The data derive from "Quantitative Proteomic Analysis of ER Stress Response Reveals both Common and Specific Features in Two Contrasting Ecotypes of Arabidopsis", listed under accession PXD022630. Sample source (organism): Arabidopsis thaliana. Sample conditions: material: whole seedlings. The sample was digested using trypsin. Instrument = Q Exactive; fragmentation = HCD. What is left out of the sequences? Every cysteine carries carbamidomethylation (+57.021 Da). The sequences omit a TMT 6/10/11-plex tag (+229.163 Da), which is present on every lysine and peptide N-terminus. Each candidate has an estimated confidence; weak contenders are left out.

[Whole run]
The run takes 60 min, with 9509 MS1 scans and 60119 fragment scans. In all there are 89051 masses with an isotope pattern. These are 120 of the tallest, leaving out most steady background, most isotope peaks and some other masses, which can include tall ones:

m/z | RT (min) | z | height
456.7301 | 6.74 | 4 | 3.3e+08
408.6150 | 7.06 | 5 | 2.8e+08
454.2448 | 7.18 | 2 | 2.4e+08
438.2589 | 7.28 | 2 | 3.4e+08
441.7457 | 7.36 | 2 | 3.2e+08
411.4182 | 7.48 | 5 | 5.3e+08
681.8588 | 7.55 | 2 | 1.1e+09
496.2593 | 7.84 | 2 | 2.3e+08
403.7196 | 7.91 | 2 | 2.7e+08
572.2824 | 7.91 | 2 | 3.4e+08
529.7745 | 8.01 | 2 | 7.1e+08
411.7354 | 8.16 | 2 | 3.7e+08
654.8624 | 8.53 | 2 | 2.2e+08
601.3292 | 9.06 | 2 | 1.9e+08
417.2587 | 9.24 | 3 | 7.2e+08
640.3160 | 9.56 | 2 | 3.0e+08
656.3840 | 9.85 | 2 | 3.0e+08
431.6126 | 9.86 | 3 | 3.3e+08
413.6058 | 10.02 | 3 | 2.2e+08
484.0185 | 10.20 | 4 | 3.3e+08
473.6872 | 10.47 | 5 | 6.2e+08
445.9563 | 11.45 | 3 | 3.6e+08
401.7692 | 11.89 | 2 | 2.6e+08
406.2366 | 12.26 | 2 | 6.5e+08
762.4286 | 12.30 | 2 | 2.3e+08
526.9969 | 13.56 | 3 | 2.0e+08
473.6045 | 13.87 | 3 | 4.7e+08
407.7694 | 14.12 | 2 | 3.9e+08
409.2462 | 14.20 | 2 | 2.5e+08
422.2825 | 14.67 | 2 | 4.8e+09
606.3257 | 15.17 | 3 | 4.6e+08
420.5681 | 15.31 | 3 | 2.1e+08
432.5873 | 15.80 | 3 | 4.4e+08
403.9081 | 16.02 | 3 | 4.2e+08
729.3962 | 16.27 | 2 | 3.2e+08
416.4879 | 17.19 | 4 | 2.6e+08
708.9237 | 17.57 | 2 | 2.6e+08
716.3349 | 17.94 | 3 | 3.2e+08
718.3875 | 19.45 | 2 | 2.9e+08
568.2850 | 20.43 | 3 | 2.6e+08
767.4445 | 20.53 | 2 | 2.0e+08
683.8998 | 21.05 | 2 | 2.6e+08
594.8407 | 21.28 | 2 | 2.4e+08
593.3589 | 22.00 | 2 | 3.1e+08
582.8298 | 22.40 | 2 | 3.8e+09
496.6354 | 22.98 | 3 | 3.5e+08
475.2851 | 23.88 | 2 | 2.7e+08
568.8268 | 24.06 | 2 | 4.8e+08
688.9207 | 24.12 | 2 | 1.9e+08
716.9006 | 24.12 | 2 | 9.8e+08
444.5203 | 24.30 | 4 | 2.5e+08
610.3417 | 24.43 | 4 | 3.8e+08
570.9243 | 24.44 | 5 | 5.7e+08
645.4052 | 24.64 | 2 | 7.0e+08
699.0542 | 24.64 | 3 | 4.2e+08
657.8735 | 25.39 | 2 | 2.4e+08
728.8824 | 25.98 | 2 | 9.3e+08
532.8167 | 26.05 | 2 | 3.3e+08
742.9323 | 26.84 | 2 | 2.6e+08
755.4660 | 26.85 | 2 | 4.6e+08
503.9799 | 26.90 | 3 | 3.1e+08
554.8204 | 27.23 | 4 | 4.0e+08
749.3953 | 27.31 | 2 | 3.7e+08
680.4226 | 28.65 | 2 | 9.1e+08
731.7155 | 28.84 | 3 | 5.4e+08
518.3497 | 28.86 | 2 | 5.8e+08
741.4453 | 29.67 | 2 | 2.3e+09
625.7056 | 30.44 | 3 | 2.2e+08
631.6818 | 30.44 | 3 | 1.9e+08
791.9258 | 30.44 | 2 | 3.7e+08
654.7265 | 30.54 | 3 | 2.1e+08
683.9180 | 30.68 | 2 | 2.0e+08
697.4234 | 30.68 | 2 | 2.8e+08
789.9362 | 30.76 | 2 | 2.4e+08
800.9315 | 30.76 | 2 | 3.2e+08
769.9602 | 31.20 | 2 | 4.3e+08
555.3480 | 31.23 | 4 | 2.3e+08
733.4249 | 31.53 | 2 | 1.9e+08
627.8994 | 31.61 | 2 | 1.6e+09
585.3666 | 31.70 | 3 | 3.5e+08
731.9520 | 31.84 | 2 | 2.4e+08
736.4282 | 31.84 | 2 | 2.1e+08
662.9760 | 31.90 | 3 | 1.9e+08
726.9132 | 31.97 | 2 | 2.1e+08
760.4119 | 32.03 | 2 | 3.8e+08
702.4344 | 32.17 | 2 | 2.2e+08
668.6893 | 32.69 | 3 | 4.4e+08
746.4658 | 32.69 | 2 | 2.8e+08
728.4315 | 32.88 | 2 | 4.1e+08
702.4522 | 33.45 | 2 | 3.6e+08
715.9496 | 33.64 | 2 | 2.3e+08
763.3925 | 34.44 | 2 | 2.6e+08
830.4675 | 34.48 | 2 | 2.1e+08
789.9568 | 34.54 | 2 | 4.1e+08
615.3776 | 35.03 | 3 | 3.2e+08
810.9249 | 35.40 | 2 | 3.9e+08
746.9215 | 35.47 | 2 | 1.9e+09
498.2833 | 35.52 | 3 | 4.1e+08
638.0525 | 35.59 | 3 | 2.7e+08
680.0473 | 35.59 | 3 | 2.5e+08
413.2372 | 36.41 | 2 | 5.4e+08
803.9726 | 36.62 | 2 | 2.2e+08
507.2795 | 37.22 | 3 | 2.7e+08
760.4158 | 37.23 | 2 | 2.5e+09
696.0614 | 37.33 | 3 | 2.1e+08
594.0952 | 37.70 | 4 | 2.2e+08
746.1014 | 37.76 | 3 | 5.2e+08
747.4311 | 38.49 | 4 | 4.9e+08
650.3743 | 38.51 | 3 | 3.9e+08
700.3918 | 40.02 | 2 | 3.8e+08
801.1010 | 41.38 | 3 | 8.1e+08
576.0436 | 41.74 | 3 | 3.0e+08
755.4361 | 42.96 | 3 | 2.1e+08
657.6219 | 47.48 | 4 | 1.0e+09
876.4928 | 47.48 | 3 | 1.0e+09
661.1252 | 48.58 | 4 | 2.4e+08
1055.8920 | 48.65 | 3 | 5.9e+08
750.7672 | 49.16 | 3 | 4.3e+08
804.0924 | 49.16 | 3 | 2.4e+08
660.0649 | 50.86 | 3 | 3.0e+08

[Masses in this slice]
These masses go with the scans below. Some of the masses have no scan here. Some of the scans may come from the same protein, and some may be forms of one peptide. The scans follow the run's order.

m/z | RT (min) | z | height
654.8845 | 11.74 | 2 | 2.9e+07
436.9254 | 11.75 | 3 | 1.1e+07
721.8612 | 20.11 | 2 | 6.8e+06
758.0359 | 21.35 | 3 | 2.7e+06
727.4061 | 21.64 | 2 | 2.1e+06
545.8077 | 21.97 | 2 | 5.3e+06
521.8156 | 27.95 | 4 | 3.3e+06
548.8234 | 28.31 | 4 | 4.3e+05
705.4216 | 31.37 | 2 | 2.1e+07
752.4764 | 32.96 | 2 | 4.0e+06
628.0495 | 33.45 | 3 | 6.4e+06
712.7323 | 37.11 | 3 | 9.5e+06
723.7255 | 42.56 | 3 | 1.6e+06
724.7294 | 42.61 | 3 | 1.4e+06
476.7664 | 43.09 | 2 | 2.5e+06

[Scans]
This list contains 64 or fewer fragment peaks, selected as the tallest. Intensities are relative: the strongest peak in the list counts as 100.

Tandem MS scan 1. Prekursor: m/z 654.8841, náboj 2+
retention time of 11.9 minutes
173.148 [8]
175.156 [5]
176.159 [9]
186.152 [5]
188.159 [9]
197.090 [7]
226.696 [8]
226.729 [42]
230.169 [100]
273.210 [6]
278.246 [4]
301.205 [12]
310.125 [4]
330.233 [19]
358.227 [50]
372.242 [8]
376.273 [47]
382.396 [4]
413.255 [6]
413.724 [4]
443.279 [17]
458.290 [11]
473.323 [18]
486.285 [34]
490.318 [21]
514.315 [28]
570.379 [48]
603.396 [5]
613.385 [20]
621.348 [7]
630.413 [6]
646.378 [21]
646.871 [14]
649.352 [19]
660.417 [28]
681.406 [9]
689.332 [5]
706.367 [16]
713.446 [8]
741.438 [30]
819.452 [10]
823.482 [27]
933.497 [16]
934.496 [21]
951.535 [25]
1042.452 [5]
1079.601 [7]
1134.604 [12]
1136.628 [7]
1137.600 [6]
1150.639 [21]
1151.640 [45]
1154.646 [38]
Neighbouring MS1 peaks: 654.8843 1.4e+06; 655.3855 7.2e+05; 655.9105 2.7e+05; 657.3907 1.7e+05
Top hit: QQYGLNK (confidence 99%)
Source protein: DUF3700 domain-containing protein (At5g43830, A0A178U6D3)
Labelled peaks:
173.148 [8] = ?
175.156 [5] = ?
176.159 [9] = ?
186.152 [5] = ?
188.159 [9] = ?
197.090 [7] = ?
226.696 [8] = ?
226.729 [42] = ?
230.169 [100] = whole tag
273.210 [6] = ?
278.246 [4] = ?
301.205 [12] = ?
310.125 [4] = ?
330.233 [19] = a1
358.227 [50] = b1
372.242 [8] = ?
376.273 [47] = y1
382.396 [4] = ?
413.255 [6] = ?
413.724 [4] = ?
443.279 [17] = ?
458.290 [11] = a2
473.323 [18] = ?
486.285 [34] = b2
490.318 [21] = y2
514.315 [28] = ?
570.379 [48] = ?
603.396 [5] = y3
613.385 [20] = ?
621.348 [7] = a3
630.413 [6] = ?
646.378 [21] = p-NH3 2+
646.871 [14] = p-NH3 2+ 13C
649.352 [19] = b3
660.417 [28] = y4
681.406 [9] = ?
689.332 [5] = b4-NH3
706.367 [16] = b4
713.446 [8] = ?
741.438 [30] = ?
819.452 [10] = b5
823.482 [27] = y5
933.497 [16] = b6
934.496 [21] = ?
951.535 [25] = y6
1042.452 [5] = ?
1079.601 [7] = ?
1134.604 [12] = ?
1136.628 [7] = ?
1137.600 [6] = ?
1150.639 [21] = ?
1151.640 [45] = ?
1154.646 [38] = ?

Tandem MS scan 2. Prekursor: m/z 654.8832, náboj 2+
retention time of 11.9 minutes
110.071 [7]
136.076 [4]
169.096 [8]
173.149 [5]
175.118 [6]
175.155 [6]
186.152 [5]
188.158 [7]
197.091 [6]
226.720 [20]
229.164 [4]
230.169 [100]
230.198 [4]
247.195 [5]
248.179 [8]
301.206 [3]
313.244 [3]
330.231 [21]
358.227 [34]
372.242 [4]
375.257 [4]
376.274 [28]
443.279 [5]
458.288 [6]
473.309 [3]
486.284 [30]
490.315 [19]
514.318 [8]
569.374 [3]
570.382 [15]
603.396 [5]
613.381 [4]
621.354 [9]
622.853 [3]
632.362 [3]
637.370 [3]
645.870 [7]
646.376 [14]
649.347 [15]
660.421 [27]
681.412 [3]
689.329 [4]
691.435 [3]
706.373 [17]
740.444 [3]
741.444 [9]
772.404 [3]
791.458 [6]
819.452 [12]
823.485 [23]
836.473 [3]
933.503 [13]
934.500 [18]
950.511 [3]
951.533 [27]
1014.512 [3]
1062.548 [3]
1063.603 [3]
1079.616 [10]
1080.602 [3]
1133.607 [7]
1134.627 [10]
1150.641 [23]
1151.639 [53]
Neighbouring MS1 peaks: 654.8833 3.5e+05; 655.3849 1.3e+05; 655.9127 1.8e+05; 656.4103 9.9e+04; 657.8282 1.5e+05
Same precursor as scan 1 and at about the same time. Shared peaks include that scan's b5, b6, y1, y2, y3, y4, y5 and y6.
Top hit: QQYGLNK (confidence 99%)
Source protein: DUF3700 domain-containing protein (At5g43830, A0A178U6D3)
Labelled peaks:
110.071 [7] = ?
136.076 [4] = immonium Y
169.096 [8] = ?
173.149 [5] = ?
175.118 [6] = ?
175.155 [6] = ?
186.152 [5] = ?
188.158 [7] = ?
197.091 [6] = ?
226.720 [20] = ?
229.164 [4] = ?
230.169 [100] = whole tag
230.198 [4] = ?
247.195 [5] = ?
248.179 [8] = ?
301.206 [3] = ?
313.244 [3] = ?
330.231 [21] = a1
358.227 [34] = b1
372.242 [4] = ?
375.257 [4] = ?
376.274 [28] = y1
443.279 [5] = ?
458.288 [6] = a2
473.309 [3] = ?
486.284 [30] = b2
490.315 [19] = y2
514.318 [8] = ?
569.374 [3] = ?
570.382 [15] = ?
603.396 [5] = y3
613.381 [4] = ?
621.354 [9] = a3
622.853 [3] = ?
632.362 [3] = ?
637.370 [3] = ?
645.870 [7] = p-H2O 2+
646.376 [14] = p-NH3 2+
649.347 [15] = b3
660.421 [27] = y4
681.412 [3] = ?
689.329 [4] = ?
691.435 [3] = ?
706.373 [17] = b4
740.444 [3] = ?
741.444 [9] = ?
772.404 [3] = ?
791.458 [6] = a5
819.452 [12] = b5
823.485 [23] = y5
836.473 [3] = ?
933.503 [13] = b6
934.500 [18] = ?
950.511 [3] = ?
951.533 [27] = y6
1014.512 [3] = ?
1062.548 [3] = ?
1063.603 [3] = ?
1079.616 [10] = ?
1080.602 [3] = ?
1133.607 [7] = ?
1134.627 [10] = ?
1150.641 [23] = ?
1151.639 [53] = ?

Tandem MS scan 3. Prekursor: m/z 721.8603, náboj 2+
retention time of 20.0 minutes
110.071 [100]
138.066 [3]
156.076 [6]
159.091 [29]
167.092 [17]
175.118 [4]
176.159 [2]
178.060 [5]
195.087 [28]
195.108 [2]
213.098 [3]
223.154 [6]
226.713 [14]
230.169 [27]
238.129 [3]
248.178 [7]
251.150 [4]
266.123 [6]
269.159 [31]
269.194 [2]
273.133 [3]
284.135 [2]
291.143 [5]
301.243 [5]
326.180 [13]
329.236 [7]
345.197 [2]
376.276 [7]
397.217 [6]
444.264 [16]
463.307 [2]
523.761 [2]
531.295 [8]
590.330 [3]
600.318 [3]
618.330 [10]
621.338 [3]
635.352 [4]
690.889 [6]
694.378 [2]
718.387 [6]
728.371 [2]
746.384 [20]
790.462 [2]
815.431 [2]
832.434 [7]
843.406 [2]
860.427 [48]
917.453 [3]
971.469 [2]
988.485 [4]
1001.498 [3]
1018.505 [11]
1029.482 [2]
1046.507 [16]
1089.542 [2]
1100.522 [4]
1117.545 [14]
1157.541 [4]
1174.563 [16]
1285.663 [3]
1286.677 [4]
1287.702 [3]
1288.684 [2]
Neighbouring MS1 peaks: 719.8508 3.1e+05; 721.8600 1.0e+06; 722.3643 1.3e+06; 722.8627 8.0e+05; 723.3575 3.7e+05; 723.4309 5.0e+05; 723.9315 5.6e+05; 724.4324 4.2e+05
Top hit: VDSSQNWAGHI (confidence 99%)
Source protein: DUF3700 domain-containing protein (At5g43830, A0A178U6D3)
Labelled peaks:
110.071 [100] = immonium H
138.066 [3] = ?
156.076 [6] = ?
159.091 [29] = immonium W
167.092 [17] = GH-CO internal
175.118 [4] = ?
176.159 [2] = ?
178.060 [5] = ?
195.087 [28] = GH internal
195.108 [2] = ?
213.098 [3] = ?
223.154 [6] = ?
226.713 [14] = ?
230.169 [27] = whole tag
238.129 [3] = ?
248.178 [7] = ?
251.150 [4] = y2-H2O
266.123 [6] = AGH internal
269.159 [31] = y2
269.194 [2] = ?
273.133 [3] = ?
284.135 [2] = ?
291.143 [5] = ?
301.243 [5] = a1
326.180 [13] = y3
329.236 [7] = b1
345.197 [2] = ?
376.276 [7] = ?
397.217 [6] = y4
444.264 [16] = b2
463.307 [2] = ?
523.761 [2] = ?
531.295 [8] = b3
590.330 [3] = a4
600.318 [3] = b4-H2O
618.330 [10] = b4
621.338 [3] = ?
635.352 [4] = ?
690.889 [6] = ?
694.378 [2] = ?
718.387 [6] = a5
728.371 [2] = b5-H2O
746.384 [20] = b5
790.462 [2] = ?
815.431 [2] = ?
832.434 [7] = a6
843.406 [2] = b6-NH3
860.427 [48] = b6
917.453 [3] = ?
971.469 [2] = ?
988.485 [4] = ?
1001.498 [3] = ?
1018.505 [11] = a7
1029.482 [2] = b7-NH3
1046.507 [16] = b7
1089.542 [2] = a8
1100.522 [4] = b8-NH3
1117.545 [14] = b8
1157.541 [4] = b9-NH3
1174.563 [16] = b9
1285.663 [3] = ?
1286.677 [4] = ?
1287.702 [3] = ?
1288.684 [2] = ?

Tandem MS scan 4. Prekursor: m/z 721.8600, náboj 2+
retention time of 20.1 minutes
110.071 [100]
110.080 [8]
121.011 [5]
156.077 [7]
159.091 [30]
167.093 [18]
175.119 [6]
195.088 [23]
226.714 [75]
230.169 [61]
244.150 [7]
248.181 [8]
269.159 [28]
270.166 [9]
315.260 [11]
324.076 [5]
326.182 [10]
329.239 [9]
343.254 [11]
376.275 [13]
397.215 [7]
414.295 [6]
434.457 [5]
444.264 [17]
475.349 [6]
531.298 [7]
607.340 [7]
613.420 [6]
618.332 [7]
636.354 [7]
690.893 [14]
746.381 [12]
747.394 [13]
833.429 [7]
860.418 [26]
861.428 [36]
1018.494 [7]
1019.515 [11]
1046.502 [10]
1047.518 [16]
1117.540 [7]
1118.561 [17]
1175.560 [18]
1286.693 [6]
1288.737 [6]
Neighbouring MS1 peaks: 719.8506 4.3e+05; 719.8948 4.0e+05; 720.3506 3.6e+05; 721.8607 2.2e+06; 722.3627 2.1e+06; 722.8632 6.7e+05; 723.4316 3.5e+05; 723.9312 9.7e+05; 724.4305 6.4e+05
The same precursor as scan 3 and at about the same time. Recurring here: scan 3's b4, b5, b6, b7, b8, y2, y3 and y4.
Top hit: VDSSQNWAGHI (confidence 99%)
Source protein: DUF3700 domain-containing protein (At5g43830, A0A178U6D3)
Labelled peaks:
110.071 [100] = immonium H
110.080 [8] = ?
121.011 [5] = ?
156.077 [7] = ?
159.091 [30] = immonium W
167.093 [18] = ?
175.119 [6] = ?
195.088 [23] = ?
226.714 [75] = ?
230.169 [61] = whole tag
244.150 [7] = ?
248.181 [8] = ?
269.159 [28] = y2
270.166 [9] = y2 13C
315.260 [11] = ?
324.076 [5] = ?
326.182 [10] = y3
329.239 [9] = b1
343.254 [11] = ?
376.275 [13] = ?
397.215 [7] = y4
414.295 [6] = ?
434.457 [5] = ?
444.264 [17] = b2
475.349 [6] = ?
531.298 [7] = b3
607.340 [7] = ?
613.420 [6] = ?
618.332 [7] = b4
636.354 [7] = ?
690.893 [14] = ?
746.381 [12] = b5
747.394 [13] = ?
833.429 [7] = ?
860.418 [26] = b6
861.428 [36] = ?
1018.494 [7] = ?
1019.515 [11] = ?
1046.502 [10] = b7
1047.518 [16] = ?
1117.540 [7] = b8
1118.561 [17] = ?
1175.560 [18] = ?
1286.693 [6] = ?
1288.737 [6] = ?

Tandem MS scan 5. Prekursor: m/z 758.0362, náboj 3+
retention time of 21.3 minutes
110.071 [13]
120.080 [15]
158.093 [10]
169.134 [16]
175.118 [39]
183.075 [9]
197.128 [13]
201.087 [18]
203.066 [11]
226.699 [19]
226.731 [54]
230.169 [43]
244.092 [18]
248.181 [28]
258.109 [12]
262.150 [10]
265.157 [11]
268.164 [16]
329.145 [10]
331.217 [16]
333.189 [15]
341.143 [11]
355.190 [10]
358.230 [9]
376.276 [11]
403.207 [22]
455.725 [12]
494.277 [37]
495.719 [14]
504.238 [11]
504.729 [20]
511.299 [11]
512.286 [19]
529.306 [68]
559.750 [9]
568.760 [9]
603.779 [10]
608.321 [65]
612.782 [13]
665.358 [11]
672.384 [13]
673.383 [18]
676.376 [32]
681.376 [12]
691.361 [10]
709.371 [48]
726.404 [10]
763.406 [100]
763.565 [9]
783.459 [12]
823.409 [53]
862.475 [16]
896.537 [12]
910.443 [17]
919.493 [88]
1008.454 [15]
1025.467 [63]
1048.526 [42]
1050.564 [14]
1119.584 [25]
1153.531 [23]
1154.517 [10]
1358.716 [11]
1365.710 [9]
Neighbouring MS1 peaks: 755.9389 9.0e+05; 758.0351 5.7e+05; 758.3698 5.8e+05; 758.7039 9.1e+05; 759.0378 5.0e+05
Top hit: TYNTNSDQAEGVSFPVASR (confidence 99%)
Source protein: Monofunctional riboflavin biosynthesis protein RIBA 2, chloroplastic (RIBA2, Q6NLQ7)
Labelled peaks:
110.071 [13] = ?
120.080 [15] = immonium F
158.093 [10] = y1-NH3
169.134 [16] = PV-CO internal
175.118 [39] = y1
183.075 [9] = AE-H2O internal
197.128 [13] = PV internal
201.087 [18] = AE internal
203.066 [11] = SD internal
226.699 [19] = ?
226.731 [54] = ?
230.169 [43] = whole tag
244.092 [18] = DQ internal
248.181 [28] = ?
258.109 [12] = AEG internal
262.150 [10] = y2
265.157 [11] = y5 2+
268.164 [16] = PVA internal
329.145 [10] = QAE internal
331.217 [16] = b1
333.189 [15] = y3
341.143 [11] = ?
355.190 [10] = PVAS internal
358.230 [9] = ?
376.276 [11] = ?
403.207 [22] = ?
455.725 [12] = ?
494.277 [37] = b2
495.719 [14] = ?
504.238 [11] = ?
504.729 [20] = ?
511.299 [11] = y5-H2O
512.286 [19] = y5-NH3
529.306 [68] = y5
559.750 [9] = ?
568.760 [9] = ?
603.779 [10] = ?
608.321 [65] = b3
612.782 [13] = ?
665.358 [11] = ?
672.384 [13] = ?
673.383 [18] = ?
676.376 [32] = y6
681.376 [12] = a4
691.361 [10] = b4-H2O
709.371 [48] = b4
726.404 [10] = ?
763.406 [100] = y7
763.565 [9] = ?
783.459 [12] = ?
823.409 [53] = b5
862.475 [16] = y8
896.537 [12] = ?
910.443 [17] = b6
919.493 [88] = y9
1008.454 [15] = b7-NH3
1025.467 [63] = b7
1048.526 [42] = y10
1050.564 [14] = ?
1119.584 [25] = y11
1153.531 [23] = b8
1154.517 [10] = b8 13C
1358.716 [11] = ?
1365.710 [9] = ?

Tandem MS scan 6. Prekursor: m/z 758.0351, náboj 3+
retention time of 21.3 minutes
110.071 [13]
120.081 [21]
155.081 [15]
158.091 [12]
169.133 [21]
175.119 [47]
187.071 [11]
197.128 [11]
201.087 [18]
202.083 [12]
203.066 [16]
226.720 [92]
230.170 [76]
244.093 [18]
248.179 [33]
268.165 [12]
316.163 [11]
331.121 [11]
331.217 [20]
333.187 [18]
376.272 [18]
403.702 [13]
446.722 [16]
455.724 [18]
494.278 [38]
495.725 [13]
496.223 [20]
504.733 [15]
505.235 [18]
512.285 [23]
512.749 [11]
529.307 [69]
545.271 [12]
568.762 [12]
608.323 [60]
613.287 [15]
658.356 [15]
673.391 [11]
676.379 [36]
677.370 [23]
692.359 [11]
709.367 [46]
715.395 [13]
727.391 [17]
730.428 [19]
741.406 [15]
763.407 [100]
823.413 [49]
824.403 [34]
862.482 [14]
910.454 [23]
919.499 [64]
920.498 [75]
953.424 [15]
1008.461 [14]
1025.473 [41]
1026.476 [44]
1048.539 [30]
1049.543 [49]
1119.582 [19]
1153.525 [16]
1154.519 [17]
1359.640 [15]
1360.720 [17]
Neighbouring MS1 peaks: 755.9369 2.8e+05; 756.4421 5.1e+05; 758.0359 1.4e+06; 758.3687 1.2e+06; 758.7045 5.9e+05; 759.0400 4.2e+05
The same precursor as scan 5 and at about the same time. Recurring here: scan 5's y3, y5, y6, y7, y8, y9, y10 and y11.
Top hit: TYNTNSDQAEGVSFPVASR (confidence 99%)
Source protein: Monofunctional riboflavin biosynthesis protein RIBA 2, chloroplastic (RIBA2, Q6NLQ7)
Labelled peaks:
110.071 [13] = ?
120.081 [21] = immonium F
155.081 [15] = ?
158.091 [12] = y1-NH3
169.133 [21] = PV-CO internal
175.119 [47] = y1
187.071 [11] = EG internal
197.128 [11] = PV internal
201.087 [18] = AE internal
202.083 [12] = NS internal
203.066 [16] = SD internal
226.720 [92] = ?
230.170 [76] = whole tag
244.093 [18] = DQ internal
248.179 [33] = ?
268.165 [12] = PVA internal
316.163 [11] = y3-NH3
331.121 [11] = SDQ internal
331.217 [20] = b1
333.187 [18] = y3
376.272 [18] = ?
403.702 [13] = ?
446.722 [16] = ?
455.724 [18] = ?
494.278 [38] = b2
495.725 [13] = ?
496.223 [20] = ?
504.733 [15] = ?
505.235 [18] = ?
512.285 [23] = y5-NH3
512.749 [11] = ?
529.307 [69] = y5
545.271 [12] = ?
568.762 [12] = ?
608.323 [60] = b3
613.287 [15] = ?
658.356 [15] = ?
673.391 [11] = ?
676.379 [36] = y6
677.370 [23] = ?
692.359 [11] = ?
709.367 [46] = b4
715.395 [13] = ?
727.391 [17] = ?
730.428 [19] = ?
741.406 [15] = ?
763.407 [100] = y7
823.413 [49] = b5
824.403 [34] = b5 13C
862.482 [14] = y8
910.454 [23] = b6
919.499 [64] = y9
920.498 [75] = y9 13C
953.424 [15] = ?
1008.461 [14] = ?
1025.473 [41] = b7
1026.476 [44] = b7 13C
1048.539 [30] = y10
1049.543 [49] = ?
1119.582 [19] = y11
1153.525 [16] = b8
1154.519 [17] = b8 13C
1359.640 [15] = ?
1360.720 [17] = ?

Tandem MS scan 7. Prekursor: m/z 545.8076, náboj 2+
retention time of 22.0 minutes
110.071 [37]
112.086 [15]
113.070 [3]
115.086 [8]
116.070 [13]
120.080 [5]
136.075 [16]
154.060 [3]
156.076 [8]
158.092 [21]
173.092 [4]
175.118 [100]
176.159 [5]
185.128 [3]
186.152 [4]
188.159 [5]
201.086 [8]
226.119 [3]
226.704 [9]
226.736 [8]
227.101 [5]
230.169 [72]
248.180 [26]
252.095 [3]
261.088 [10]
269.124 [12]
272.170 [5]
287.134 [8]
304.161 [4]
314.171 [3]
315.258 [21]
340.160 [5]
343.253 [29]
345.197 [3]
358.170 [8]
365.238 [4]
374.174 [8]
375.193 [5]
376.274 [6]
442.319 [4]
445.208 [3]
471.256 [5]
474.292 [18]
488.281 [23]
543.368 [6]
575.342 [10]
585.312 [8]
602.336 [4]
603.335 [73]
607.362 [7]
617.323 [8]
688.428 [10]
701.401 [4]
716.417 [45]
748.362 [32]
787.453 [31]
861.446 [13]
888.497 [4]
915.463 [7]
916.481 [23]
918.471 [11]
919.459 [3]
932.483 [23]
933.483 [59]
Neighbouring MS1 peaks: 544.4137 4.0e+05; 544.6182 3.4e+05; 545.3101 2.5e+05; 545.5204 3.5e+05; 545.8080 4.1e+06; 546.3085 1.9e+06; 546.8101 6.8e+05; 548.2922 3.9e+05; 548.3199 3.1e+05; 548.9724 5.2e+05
Top hit: IMELAER (confidence 99%)
Source protein: Large ribosomal subunit protein bL12 C-terminal domain-containing protein (At3g06040, A0A384L0Y5)
Labelled peaks:
110.071 [37] = ?
112.086 [15] = immonium R-NH3
113.070 [3] = ?
115.086 [8] = ?
116.070 [13] = ?
120.080 [5] = ?
136.075 [16] = ?
154.060 [3] = ?
156.076 [8] = ?
158.092 [21] = y1-NH3
173.092 [4] = AE-CO internal
175.118 [100] = y1
176.159 [5] = ?
185.128 [3] = LA internal
186.152 [4] = ?
188.159 [5] = ?
201.086 [8] = AE internal
226.119 [3] = ?
226.704 [9] = ?
226.736 [8] = ?
227.101 [5] = ?
230.169 [72] = whole tag
248.180 [26] = ?
252.095 [3] = ?
261.088 [10] = ME internal
269.124 [12] = ?
272.170 [5] = ?
287.134 [8] = y2-NH3
304.161 [4] = y2
314.171 [3] = ELA internal
315.258 [21] = a1
340.160 [5] = ?
343.253 [29] = b1
345.197 [3] = ?
358.170 [8] = y3-NH3
365.238 [4] = ?
374.174 [8] = MEL internal
375.193 [5] = y3
376.274 [6] = ?
442.319 [4] = ?
445.208 [3] = MELA internal
471.256 [5] = y4-NH3
474.292 [18] = b2
488.281 [23] = y4
543.368 [6] = ?
575.342 [10] = a3
585.312 [8] = ?
602.336 [4] = ?
603.335 [73] = b3
607.362 [7] = ?
617.323 [8] = y5
688.428 [10] = a4
701.401 [4] = ?
716.417 [45] = b4
748.362 [32] = y6
787.453 [31] = b5
861.446 [13] = ?
888.497 [4] = ?
915.463 [7] = ?
916.481 [23] = ?
918.471 [11] = ?
919.459 [3] = ?
932.483 [23] = ?
933.483 [59] = ?

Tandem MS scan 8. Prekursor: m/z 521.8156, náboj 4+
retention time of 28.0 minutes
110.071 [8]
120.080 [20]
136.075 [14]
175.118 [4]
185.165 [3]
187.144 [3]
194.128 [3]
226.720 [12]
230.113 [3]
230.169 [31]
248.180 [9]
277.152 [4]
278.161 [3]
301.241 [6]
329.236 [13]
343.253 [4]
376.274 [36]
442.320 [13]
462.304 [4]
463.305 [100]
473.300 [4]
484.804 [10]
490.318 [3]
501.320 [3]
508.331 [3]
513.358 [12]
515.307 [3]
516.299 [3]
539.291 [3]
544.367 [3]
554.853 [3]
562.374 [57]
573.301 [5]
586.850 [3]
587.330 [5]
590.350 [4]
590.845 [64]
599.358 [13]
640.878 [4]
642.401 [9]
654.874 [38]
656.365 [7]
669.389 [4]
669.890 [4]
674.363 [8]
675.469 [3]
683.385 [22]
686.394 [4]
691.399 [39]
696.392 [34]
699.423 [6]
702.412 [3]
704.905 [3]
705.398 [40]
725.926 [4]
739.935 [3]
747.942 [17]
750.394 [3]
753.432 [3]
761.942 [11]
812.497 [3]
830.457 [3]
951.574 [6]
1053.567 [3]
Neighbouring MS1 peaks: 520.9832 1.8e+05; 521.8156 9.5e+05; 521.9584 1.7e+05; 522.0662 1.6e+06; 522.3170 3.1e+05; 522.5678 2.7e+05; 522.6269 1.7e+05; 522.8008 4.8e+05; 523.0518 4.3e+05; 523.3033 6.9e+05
Top hit: VIAEGLRPDQTLVSK (confidence 99%)
Source protein: CBS domain-containing protein CBSCBSPB3 (CBSCBSPB3, Q9LF97)
Labelled peaks:
110.071 [8] = ?
120.080 [20] = ?
136.075 [14] = ?
175.118 [4] = ?
185.165 [3] = ?
187.144 [3] = ?
194.128 [3] = ?
226.720 [12] = ?
230.113 [3] = QT internal
230.169 [31] = whole tag
248.180 [9] = ?
277.152 [4] = ?
278.161 [3] = ?
301.241 [6] = a1
329.236 [13] = b1
343.253 [4] = ?
376.274 [36] = y1
442.320 [13] = b2
462.304 [4] = ?
463.305 [100] = y2
473.300 [4] = ?
484.804 [10] = b7 2+
490.318 [3] = ?
501.320 [3] = ?
508.331 [3] = ?
513.358 [12] = b3
515.307 [3] = ?
516.299 [3] = ?
539.291 [3] = ?
544.367 [3] = y3-H2O
554.853 [3] = ?
562.374 [57] = y3
573.301 [5] = ?
586.850 [3] = ?
587.330 [5] = ?
590.350 [4] = ?
590.845 [64] = b9 2+
599.358 [13] = ?
640.878 [4] = ?
642.401 [9] = b4
654.874 [38] = b10 2+
656.365 [7] = ?
669.389 [4] = ?
669.890 [4] = ?
674.363 [8] = ?
675.469 [3] = ?
683.385 [22] = ?
686.394 [4] = ?
691.399 [39] = ?
696.392 [34] = b11-H2O 2+
699.423 [6] = b5
702.412 [3] = ?
704.905 [3] = ?
705.398 [40] = b11 2+
725.926 [4] = ?
739.935 [3] = ?
747.942 [17] = ?
750.394 [3] = ?
753.432 [3] = b12-NH3 2+
761.942 [11] = b12 2+
812.497 [3] = b6
830.457 [3] = ?
951.574 [6] = b7-NH3
1053.567 [3] = ?

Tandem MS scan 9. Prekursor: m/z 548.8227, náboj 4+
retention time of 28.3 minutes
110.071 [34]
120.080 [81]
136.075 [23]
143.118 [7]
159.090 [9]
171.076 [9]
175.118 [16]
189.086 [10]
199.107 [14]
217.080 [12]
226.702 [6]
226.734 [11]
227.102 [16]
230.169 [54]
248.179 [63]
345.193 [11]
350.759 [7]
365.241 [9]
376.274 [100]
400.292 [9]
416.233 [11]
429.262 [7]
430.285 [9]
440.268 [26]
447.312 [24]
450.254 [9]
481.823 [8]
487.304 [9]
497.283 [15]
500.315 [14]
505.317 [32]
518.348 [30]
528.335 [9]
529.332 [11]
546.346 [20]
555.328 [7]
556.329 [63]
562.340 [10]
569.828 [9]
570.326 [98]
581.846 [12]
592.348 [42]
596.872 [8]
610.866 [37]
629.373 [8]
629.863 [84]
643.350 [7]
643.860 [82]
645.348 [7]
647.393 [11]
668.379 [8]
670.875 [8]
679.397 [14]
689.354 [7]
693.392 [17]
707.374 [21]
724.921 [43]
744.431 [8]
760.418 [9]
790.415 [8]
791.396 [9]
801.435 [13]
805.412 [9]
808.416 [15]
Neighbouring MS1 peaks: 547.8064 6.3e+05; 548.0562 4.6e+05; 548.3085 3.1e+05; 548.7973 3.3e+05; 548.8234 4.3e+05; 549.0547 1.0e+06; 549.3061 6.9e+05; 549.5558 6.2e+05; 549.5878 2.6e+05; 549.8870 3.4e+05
Top hit: KLVYEELDPEAAK (confidence 99%)
Source protein: Uncharacterized protein (Q9FMN9)
Labelled peaks:
110.071 [34] = ?
120.080 [81] = ?
136.075 [23] = immonium Y
143.118 [7] = ?
159.090 [9] = ?
171.076 [9] = ?
175.118 [16] = ?
189.086 [10] = ?
199.107 [14] = ?
217.080 [12] = ?
226.702 [6] = ?
226.734 [11] = ?
227.102 [16] = ?
230.169 [54] = whole tag
248.179 [63] = ?
345.193 [11] = ?
350.759 [7] = b2 2+
365.241 [9] = ?
376.274 [100] = y1
400.292 [9] = b3 2+
416.233 [11] = ?
429.262 [7] = ?
430.285 [9] = y2-NH3
440.268 [26] = ?
447.312 [24] = y2
450.254 [9] = ?
481.823 [8] = b4 2+
487.304 [9] = ?
497.283 [15] = ?
500.315 [14] = ?
505.317 [32] = ?
518.348 [30] = y3
528.335 [9] = ?
529.332 [11] = ?
546.346 [20] = b5 2+
555.328 [7] = ?
556.329 [63] = ?
562.340 [10] = ?
569.828 [9] = ?
570.326 [98] = ?
581.846 [12] = ?
592.348 [42] = ?
596.872 [8] = ?
610.866 [37] = b6 2+
629.373 [8] = y4-H2O
629.863 [84] = ?
643.350 [7] = ?
643.860 [82] = ?
645.348 [7] = ?
647.393 [11] = y4
668.379 [8] = ?
670.875 [8] = ?
679.397 [14] = ?
689.354 [7] = ?
693.392 [17] = ?
707.374 [21] = ?
724.921 [43] = b8 2+
744.431 [8] = ?
760.418 [9] = ?
790.415 [8] = ?
791.396 [9] = ?
801.435 [13] = ?
805.412 [9] = ?
808.416 [15] = ?

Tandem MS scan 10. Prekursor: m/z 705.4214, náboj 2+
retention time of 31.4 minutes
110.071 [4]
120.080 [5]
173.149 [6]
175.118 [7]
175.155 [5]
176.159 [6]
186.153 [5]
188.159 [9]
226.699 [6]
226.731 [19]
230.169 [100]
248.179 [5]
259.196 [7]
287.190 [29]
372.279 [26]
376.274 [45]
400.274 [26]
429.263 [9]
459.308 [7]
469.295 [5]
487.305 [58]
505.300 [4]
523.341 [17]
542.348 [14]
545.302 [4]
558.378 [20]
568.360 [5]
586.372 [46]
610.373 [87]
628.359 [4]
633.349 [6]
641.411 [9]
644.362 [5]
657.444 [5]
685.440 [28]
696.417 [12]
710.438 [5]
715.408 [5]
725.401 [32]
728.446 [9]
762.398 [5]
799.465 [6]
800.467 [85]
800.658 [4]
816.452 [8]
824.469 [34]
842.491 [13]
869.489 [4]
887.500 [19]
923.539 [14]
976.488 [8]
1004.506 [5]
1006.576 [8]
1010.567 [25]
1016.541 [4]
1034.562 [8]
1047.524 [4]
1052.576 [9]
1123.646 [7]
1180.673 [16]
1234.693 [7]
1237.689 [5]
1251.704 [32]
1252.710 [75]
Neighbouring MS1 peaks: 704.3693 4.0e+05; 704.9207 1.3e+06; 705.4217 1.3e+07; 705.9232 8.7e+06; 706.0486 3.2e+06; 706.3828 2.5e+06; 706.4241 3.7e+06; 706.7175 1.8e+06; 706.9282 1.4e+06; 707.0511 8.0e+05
Top hit: GLSVVDSFK (confidence 99%)
Source protein: Farnesyl pyrophosphate synthase 1, mitochondrial (FPS1, Q09152)
Labelled peaks:
110.071 [4] = ?
120.080 [5] = immonium F
173.149 [6] = ?
175.118 [7] = ?
175.155 [5] = ?
176.159 [6] = ?
186.153 [5] = ?
188.159 [9] = ?
226.699 [6] = ?
226.731 [19] = ?
230.169 [100] = whole tag
248.179 [5] = ?
259.196 [7] = a1
287.190 [29] = b1
372.279 [26] = a2
376.274 [45] = y1
400.274 [26] = b2
429.263 [9] = ?
459.308 [7] = a3
469.295 [5] = b3-H2O
487.305 [58] = b3
505.300 [4] = ?
523.341 [17] = y2
542.348 [14] = ?
545.302 [4] = ?
558.378 [20] = a4
568.360 [5] = b4-H2O
586.372 [46] = b4
610.373 [87] = y3
628.359 [4] = ?
633.349 [6] = ?
641.411 [9] = ?
644.362 [5] = ?
657.444 [5] = a5
685.440 [28] = b5
696.417 [12] = p-H2O 2+
710.438 [5] = ?
715.408 [5] = ?
725.401 [32] = y4
728.446 [9] = ?
762.398 [5] = ?
799.465 [6] = ?
800.467 [85] = b6
800.658 [4] = ?
816.452 [8] = ?
824.469 [34] = y5
842.491 [13] = ?
869.489 [4] = b7-H2O
887.500 [19] = b7
923.539 [14] = y6
976.488 [8] = ?
1004.506 [5] = ?
1006.576 [8] = a8
1010.567 [25] = y7
1016.541 [4] = ?
1034.562 [8] = b8
1047.524 [4] = ?
1052.576 [9] = ?
1123.646 [7] = y8
1180.673 [16] = ?
1234.693 [7] = ?
1237.689 [5] = ?
1251.704 [32] = ?
1252.710 [75] = ?

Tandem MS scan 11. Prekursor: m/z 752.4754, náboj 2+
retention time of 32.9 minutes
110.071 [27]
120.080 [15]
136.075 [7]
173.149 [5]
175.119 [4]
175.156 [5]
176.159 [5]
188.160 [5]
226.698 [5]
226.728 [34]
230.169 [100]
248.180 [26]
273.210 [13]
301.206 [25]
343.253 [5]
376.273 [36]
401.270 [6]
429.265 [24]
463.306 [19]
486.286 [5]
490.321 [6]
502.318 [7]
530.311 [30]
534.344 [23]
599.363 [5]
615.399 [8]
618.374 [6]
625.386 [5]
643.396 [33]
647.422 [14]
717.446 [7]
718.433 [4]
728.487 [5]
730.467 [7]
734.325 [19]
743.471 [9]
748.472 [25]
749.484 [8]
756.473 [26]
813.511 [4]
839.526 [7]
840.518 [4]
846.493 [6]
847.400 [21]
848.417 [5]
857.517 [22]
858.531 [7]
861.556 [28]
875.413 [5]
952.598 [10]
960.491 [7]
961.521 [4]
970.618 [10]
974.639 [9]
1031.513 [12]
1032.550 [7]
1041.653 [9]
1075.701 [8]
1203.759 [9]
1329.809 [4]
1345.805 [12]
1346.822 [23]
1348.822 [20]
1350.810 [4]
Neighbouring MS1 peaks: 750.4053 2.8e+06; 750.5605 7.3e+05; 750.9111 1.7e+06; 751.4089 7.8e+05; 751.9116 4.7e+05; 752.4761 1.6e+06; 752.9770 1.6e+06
Top hit: AQTILTLASK (confidence 99%)
Source protein: Monofunctional riboflavin biosynthesis protein RIBA 2, chloroplastic (RIBA2, Q6NLQ7)
Labelled peaks:
110.071 [27] = ?
120.080 [15] = ?
136.075 [7] = ?
173.149 [5] = ?
175.119 [4] = ?
175.156 [5] = ?
176.159 [5] = ?
188.160 [5] = ?
226.698 [5] = ?
226.728 [34] = ?
230.169 [100] = whole tag
248.180 [26] = ?
273.210 [13] = a1
301.206 [25] = b1
343.253 [5] = ?
376.273 [36] = y1
401.270 [6] = a2
429.265 [24] = b2
463.306 [19] = y2
486.286 [5] = ?
490.321 [6] = ?
502.318 [7] = a3
530.311 [30] = b3
534.344 [23] = y3
599.363 [5] = ?
615.399 [8] = a4
618.374 [6] = ?
625.386 [5] = b4-H2O
643.396 [33] = b4
647.422 [14] = y4
717.446 [7] = ?
718.433 [4] = ?
728.487 [5] = a5
730.467 [7] = y5-H2O
734.325 [19] = ?
743.471 [9] = p-H2O 2+
748.472 [25] = y5
749.484 [8] = y5 13C
756.473 [26] = b5
813.511 [4] = ?
839.526 [7] = b6-H2O
840.518 [4] = b6-H2O 13C
846.493 [6] = ?
847.400 [21] = ?
848.417 [5] = ?
857.517 [22] = b6
858.531 [7] = b6 13C
861.556 [28] = y6
875.413 [5] = ?
952.598 [10] = b7-H2O
960.491 [7] = ?
961.521 [4] = ?
970.618 [10] = b7
974.639 [9] = y7
1031.513 [12] = ?
1032.550 [7] = ?
1041.653 [9] = b8
1075.701 [8] = y8
1203.759 [9] = y9
1329.809 [4] = ?
1345.805 [12] = ?
1346.822 [23] = ?
1348.822 [20] = ?
1350.810 [4] = ?

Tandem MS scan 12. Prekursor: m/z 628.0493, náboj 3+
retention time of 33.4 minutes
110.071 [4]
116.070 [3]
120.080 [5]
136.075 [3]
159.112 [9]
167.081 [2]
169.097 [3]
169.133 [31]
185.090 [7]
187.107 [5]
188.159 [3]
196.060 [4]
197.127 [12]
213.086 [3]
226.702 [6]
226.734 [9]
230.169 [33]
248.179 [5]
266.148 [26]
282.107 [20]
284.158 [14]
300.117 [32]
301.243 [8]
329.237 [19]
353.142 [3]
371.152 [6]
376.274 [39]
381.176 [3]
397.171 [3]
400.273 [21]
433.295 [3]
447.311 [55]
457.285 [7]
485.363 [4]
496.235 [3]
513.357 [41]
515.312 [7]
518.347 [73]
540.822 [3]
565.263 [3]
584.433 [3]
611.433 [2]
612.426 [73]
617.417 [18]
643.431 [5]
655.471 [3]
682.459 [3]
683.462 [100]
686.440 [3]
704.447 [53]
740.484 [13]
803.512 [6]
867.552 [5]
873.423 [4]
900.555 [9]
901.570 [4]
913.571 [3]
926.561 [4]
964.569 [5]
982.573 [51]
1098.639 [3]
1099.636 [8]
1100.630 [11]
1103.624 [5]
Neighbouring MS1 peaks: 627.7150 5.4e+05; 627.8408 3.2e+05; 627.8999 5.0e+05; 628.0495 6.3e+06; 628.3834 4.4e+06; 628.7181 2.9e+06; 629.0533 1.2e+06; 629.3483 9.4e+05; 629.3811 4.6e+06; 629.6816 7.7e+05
Top hit: VALVAPSDPVSVAAK (confidence 99%)
Source protein: CBS domain-containing protein CBSCBSPB3 (CBSCBSPB3, Q9LF97)
Labelled peaks:
110.071 [4] = ?
116.070 [3] = ?
120.080 [5] = ?
136.075 [3] = ?
159.112 [9] = VS-CO internal
167.081 [2] = PS-H2O internal
169.097 [3] = AP internal
169.133 [31] = PV-CO internal
185.090 [7] = PS internal
187.107 [5] = VS internal
188.159 [3] = ?
196.060 [4] = ?
197.127 [12] = PV internal
213.086 [3] = DP internal
226.702 [6] = ?
226.734 [9] = ?
230.169 [33] = whole tag
248.179 [5] = ?
266.148 [26] = PVS-H2O internal
282.107 [20] = PSD-H2O internal
284.158 [14] = PVS internal
300.117 [32] = PSD internal
301.243 [8] = a1
329.237 [19] = b1
353.142 [3] = ?
371.152 [6] = APSD internal
376.274 [39] = y1
381.176 [3] = ?
397.171 [3] = PSDP internal
400.273 [21] = b2
433.295 [3] = ?
447.311 [55] = y2
457.285 [7] = ?
485.363 [4] = a3
496.235 [3] = PSDPV internal
513.357 [41] = b3
515.312 [7] = ?
518.347 [73] = y3
540.822 [3] = ?
565.263 [3] = ?
584.433 [3] = a4
611.433 [2] = ?
612.426 [73] = b4
617.417 [18] = y4
643.431 [5] = ?
655.471 [3] = a5
682.459 [3] = ?
683.462 [100] = b5
686.440 [3] = y5-H2O
704.447 [53] = y5
740.484 [13] = ?
803.512 [6] = y6
867.552 [5] = b7
873.423 [4] = ?
900.555 [9] = ?
901.570 [4] = ?
913.571 [3] = ?
926.561 [4] = ?
964.569 [5] = b8-H2O
982.573 [51] = b8
1098.639 [3] = ?
1099.636 [8] = ?
1100.630 [11] = ?
1103.624 [5] = ?

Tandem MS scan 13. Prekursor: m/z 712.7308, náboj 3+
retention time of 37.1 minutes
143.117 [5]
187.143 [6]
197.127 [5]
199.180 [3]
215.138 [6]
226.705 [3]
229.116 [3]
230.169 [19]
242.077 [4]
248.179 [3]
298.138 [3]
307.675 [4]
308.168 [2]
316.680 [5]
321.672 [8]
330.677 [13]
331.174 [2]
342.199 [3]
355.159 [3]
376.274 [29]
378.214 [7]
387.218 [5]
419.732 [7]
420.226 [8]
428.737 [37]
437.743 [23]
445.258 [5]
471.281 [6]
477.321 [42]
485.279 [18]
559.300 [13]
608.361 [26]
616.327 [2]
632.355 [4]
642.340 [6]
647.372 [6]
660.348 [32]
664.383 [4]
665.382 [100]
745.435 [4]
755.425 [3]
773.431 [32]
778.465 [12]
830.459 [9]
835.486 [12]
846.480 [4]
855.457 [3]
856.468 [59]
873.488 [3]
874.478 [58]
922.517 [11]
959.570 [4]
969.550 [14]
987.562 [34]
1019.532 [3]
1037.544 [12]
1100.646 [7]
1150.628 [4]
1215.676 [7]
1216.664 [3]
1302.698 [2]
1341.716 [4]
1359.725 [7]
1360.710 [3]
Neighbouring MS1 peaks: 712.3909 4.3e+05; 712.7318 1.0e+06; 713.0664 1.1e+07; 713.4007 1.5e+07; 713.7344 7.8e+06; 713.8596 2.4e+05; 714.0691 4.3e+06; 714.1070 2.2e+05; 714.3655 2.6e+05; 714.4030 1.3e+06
Top hit: none found

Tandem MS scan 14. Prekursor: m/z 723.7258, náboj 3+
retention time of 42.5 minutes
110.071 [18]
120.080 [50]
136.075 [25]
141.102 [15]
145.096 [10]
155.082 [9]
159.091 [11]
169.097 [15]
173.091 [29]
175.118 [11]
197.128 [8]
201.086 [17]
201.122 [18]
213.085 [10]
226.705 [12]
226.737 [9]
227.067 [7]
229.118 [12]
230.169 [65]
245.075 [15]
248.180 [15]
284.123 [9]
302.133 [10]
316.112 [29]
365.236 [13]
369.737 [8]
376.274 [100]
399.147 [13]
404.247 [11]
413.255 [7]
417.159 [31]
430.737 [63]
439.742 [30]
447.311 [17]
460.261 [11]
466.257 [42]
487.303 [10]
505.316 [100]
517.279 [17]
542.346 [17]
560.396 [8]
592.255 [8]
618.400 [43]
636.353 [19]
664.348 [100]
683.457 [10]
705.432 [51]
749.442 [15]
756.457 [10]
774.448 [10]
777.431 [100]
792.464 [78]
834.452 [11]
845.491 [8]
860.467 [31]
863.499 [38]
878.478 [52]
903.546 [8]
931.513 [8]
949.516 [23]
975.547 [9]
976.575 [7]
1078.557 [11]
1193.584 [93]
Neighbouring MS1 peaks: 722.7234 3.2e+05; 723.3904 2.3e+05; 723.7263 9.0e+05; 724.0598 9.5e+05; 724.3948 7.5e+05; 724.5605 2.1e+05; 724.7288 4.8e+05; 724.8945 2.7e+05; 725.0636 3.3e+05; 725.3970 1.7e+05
Top hit: TEGFITAEDLASSLEK (confidence 99%)
Source protein: Plant UBX domain-containing protein 11 (PUX11, Q9ZW74)
Labelled peaks:
110.071 [18] = ?
120.080 [50] = immonium F
136.075 [25] = ?
141.102 [15] = ?
145.096 [10] = TA-CO internal
155.082 [9] = TA-H2O internal
159.091 [11] = ?
169.097 [15] = ?
173.091 [29] = TA internal
175.118 [11] = ?
197.128 [8] = ?
201.086 [17] = AE internal
201.122 [18] = SL internal
213.085 [10] = ?
226.705 [12] = ?
226.737 [9] = ?
227.067 [7] = ED-H2O internal
229.118 [12] = DL internal
230.169 [65] = whole tag
245.075 [15] = ED internal
248.180 [15] = ?
284.123 [9] = TAE-H2O internal
302.133 [10] = TAE internal
316.112 [29] = AED internal
365.236 [13] = ?
369.737 [8] = ?
376.274 [100] = y1
399.147 [13] = ?
404.247 [11] = ?
413.255 [7] = ?
417.159 [31] = TAED internal
430.737 [63] = ?
439.742 [30] = ?
447.311 [17] = ?
460.261 [11] = b2
466.257 [42] = ?
487.303 [10] = y2-H2O
505.316 [100] = y2
517.279 [17] = b3
542.346 [17] = ?
560.396 [8] = ?
592.255 [8] = ?
618.400 [43] = y3
636.353 [19] = a4
664.348 [100] = b4
683.457 [10] = ?
705.432 [51] = y4
749.442 [15] = a5
756.457 [10] = ?
774.448 [10] = y5-H2O
777.431 [100] = b5
792.464 [78] = y5
834.452 [11] = ?
845.491 [8] = y6-H2O
860.467 [31] = b6-H2O
863.499 [38] = y6
878.478 [52] = b6
903.546 [8] = ?
931.513 [8] = b7-H2O
949.516 [23] = b7
975.547 [9] = ?
976.575 [7] = y7
1078.557 [11] = b8
1193.584 [93] = b9

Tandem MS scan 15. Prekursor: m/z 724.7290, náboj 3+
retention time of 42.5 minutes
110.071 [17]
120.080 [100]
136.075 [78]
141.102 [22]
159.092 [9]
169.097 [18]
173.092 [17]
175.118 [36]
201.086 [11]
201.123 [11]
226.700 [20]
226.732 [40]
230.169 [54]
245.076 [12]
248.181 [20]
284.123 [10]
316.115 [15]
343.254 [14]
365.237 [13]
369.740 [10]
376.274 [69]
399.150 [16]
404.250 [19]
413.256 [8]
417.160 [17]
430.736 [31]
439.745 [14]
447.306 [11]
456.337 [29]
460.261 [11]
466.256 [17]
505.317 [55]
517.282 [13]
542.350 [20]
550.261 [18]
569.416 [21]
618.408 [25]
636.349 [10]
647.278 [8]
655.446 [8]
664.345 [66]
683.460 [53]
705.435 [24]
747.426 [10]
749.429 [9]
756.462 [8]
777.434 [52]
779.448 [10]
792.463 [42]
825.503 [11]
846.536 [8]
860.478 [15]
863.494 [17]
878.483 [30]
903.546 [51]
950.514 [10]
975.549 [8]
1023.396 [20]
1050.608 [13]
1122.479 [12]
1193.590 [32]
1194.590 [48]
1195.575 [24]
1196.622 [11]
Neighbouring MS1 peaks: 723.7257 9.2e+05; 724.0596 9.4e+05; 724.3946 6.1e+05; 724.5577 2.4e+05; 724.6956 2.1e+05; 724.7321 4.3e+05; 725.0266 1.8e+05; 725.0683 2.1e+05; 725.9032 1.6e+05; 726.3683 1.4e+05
Top hit: TEGFITAEDLASSLEK as its M+3 isotope (confidence 99%)
Source protein: Plant UBX domain-containing protein 11 (PUX11, Q9ZW74)
Labelled peaks:
110.071 [17] = ?
120.080 [100] = immonium F
136.075 [78] = ?
141.102 [22] = ?
159.092 [9] = ?
169.097 [18] = ?
173.092 [17] = ?
175.118 [36] = ?
201.086 [11] = ?
201.123 [11] = ?
226.700 [20] = ?
226.732 [40] = ?
230.169 [54] = whole tag
245.076 [12] = ?
248.181 [20] = ?
284.123 [10] = ?
316.115 [15] = AED internal
343.254 [14] = ?
365.237 [13] = ?
369.740 [10] = ?
376.274 [69] = y1
399.150 [16] = ?
404.250 [19] = ?
413.256 [8] = ?
417.160 [17] = TAED internal
430.736 [31] = ?
439.745 [14] = ?
447.306 [11] = ?
456.337 [29] = ?
460.261 [11] = b2
466.256 [17] = ?
505.317 [55] = y2
517.282 [13] = b3
542.350 [20] = ?
550.261 [18] = ?
569.416 [21] = ?
618.408 [25] = y3
636.349 [10] = a4
647.278 [8] = ?
655.446 [8] = ?
664.345 [66] = b4
683.460 [53] = ?
705.435 [24] = y4
747.426 [10] = ?
749.429 [9] = a5
756.462 [8] = ?
777.434 [52] = b5
779.448 [10] = ?
792.463 [42] = y5
825.503 [11] = ?
846.536 [8] = ?
860.478 [15] = b6-H2O
863.494 [17] = y6
878.483 [30] = b6
903.546 [51] = ?
950.514 [10] = ?
975.549 [8] = ?
1023.396 [20] = ?
1050.608 [13] = ?
1122.479 [12] = ?
1193.590 [32] = b9
1194.590 [48] = b9 13C
1195.575 [24] = b9 13C2
1196.622 [11] = ?

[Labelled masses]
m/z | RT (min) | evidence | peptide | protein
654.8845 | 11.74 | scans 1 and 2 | QQYGLNK | DUF3700 domain-containing protein (A0A178U6D3)
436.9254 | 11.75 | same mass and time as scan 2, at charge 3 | QQYGLNK | DUF3700 domain-containing protein (A0A178U6D3)
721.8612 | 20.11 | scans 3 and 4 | VDSSQNWAGHI | DUF3700 domain-containing protein (A0A178U6D3)
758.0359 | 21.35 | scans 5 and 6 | TYNTNSDQAEGVSFPVASR | RIBA2
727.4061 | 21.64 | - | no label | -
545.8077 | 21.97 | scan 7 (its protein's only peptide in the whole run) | IMELAER | Large ribosomal subunit protein bL12 C-terminal domain-containing protein (A0A384L0Y5) (rests on one peptide)
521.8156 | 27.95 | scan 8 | VIAEGLRPDQTLVSK | CBSCBSPB3
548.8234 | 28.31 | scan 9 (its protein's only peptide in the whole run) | KLVYEELDPEAAK | Uncharacterized protein (Q9FMN9) (rests on one peptide)
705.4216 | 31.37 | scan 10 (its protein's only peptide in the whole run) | GLSVVDSFK | FPS1 (rests on one peptide)
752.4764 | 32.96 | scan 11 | AQTILTLASK | RIBA2
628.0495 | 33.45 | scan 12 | VALVAPSDPVSVAAK | CBSCBSPB3
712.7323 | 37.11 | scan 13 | no label | -
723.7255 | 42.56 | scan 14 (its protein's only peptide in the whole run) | TEGFITAEDLASSLEK | PUX11 (rests on one peptide)
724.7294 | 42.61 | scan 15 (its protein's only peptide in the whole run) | TEGFITAEDLASSLEK as its M+3 isotope | PUX11 (rests on one peptide)
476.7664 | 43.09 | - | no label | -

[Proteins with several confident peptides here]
- Scans 1, 2, 3 and 4: 2 peptides of DUF3700 domain-containing protein (At5g43830, A0A178U6D3). These scans cover residues 92-98 and 241-251 of its 251 residues.
- Scans 5, 6 and 11: 2 peptides of Monofunctional riboflavin biosynthesis protein RIBA 2, chloroplastic (RIBA2, Q6NLQ7). These scans cover residues 210-219 and 411-429 of its 476 residues.
- Scans 8 and 12: 2 peptides of CBS domain-containing protein CBSCBSPB3 (CBSCBSPB3, Q9LF97). These scans cover residues 118-132 and 241-255 of its 556 residues.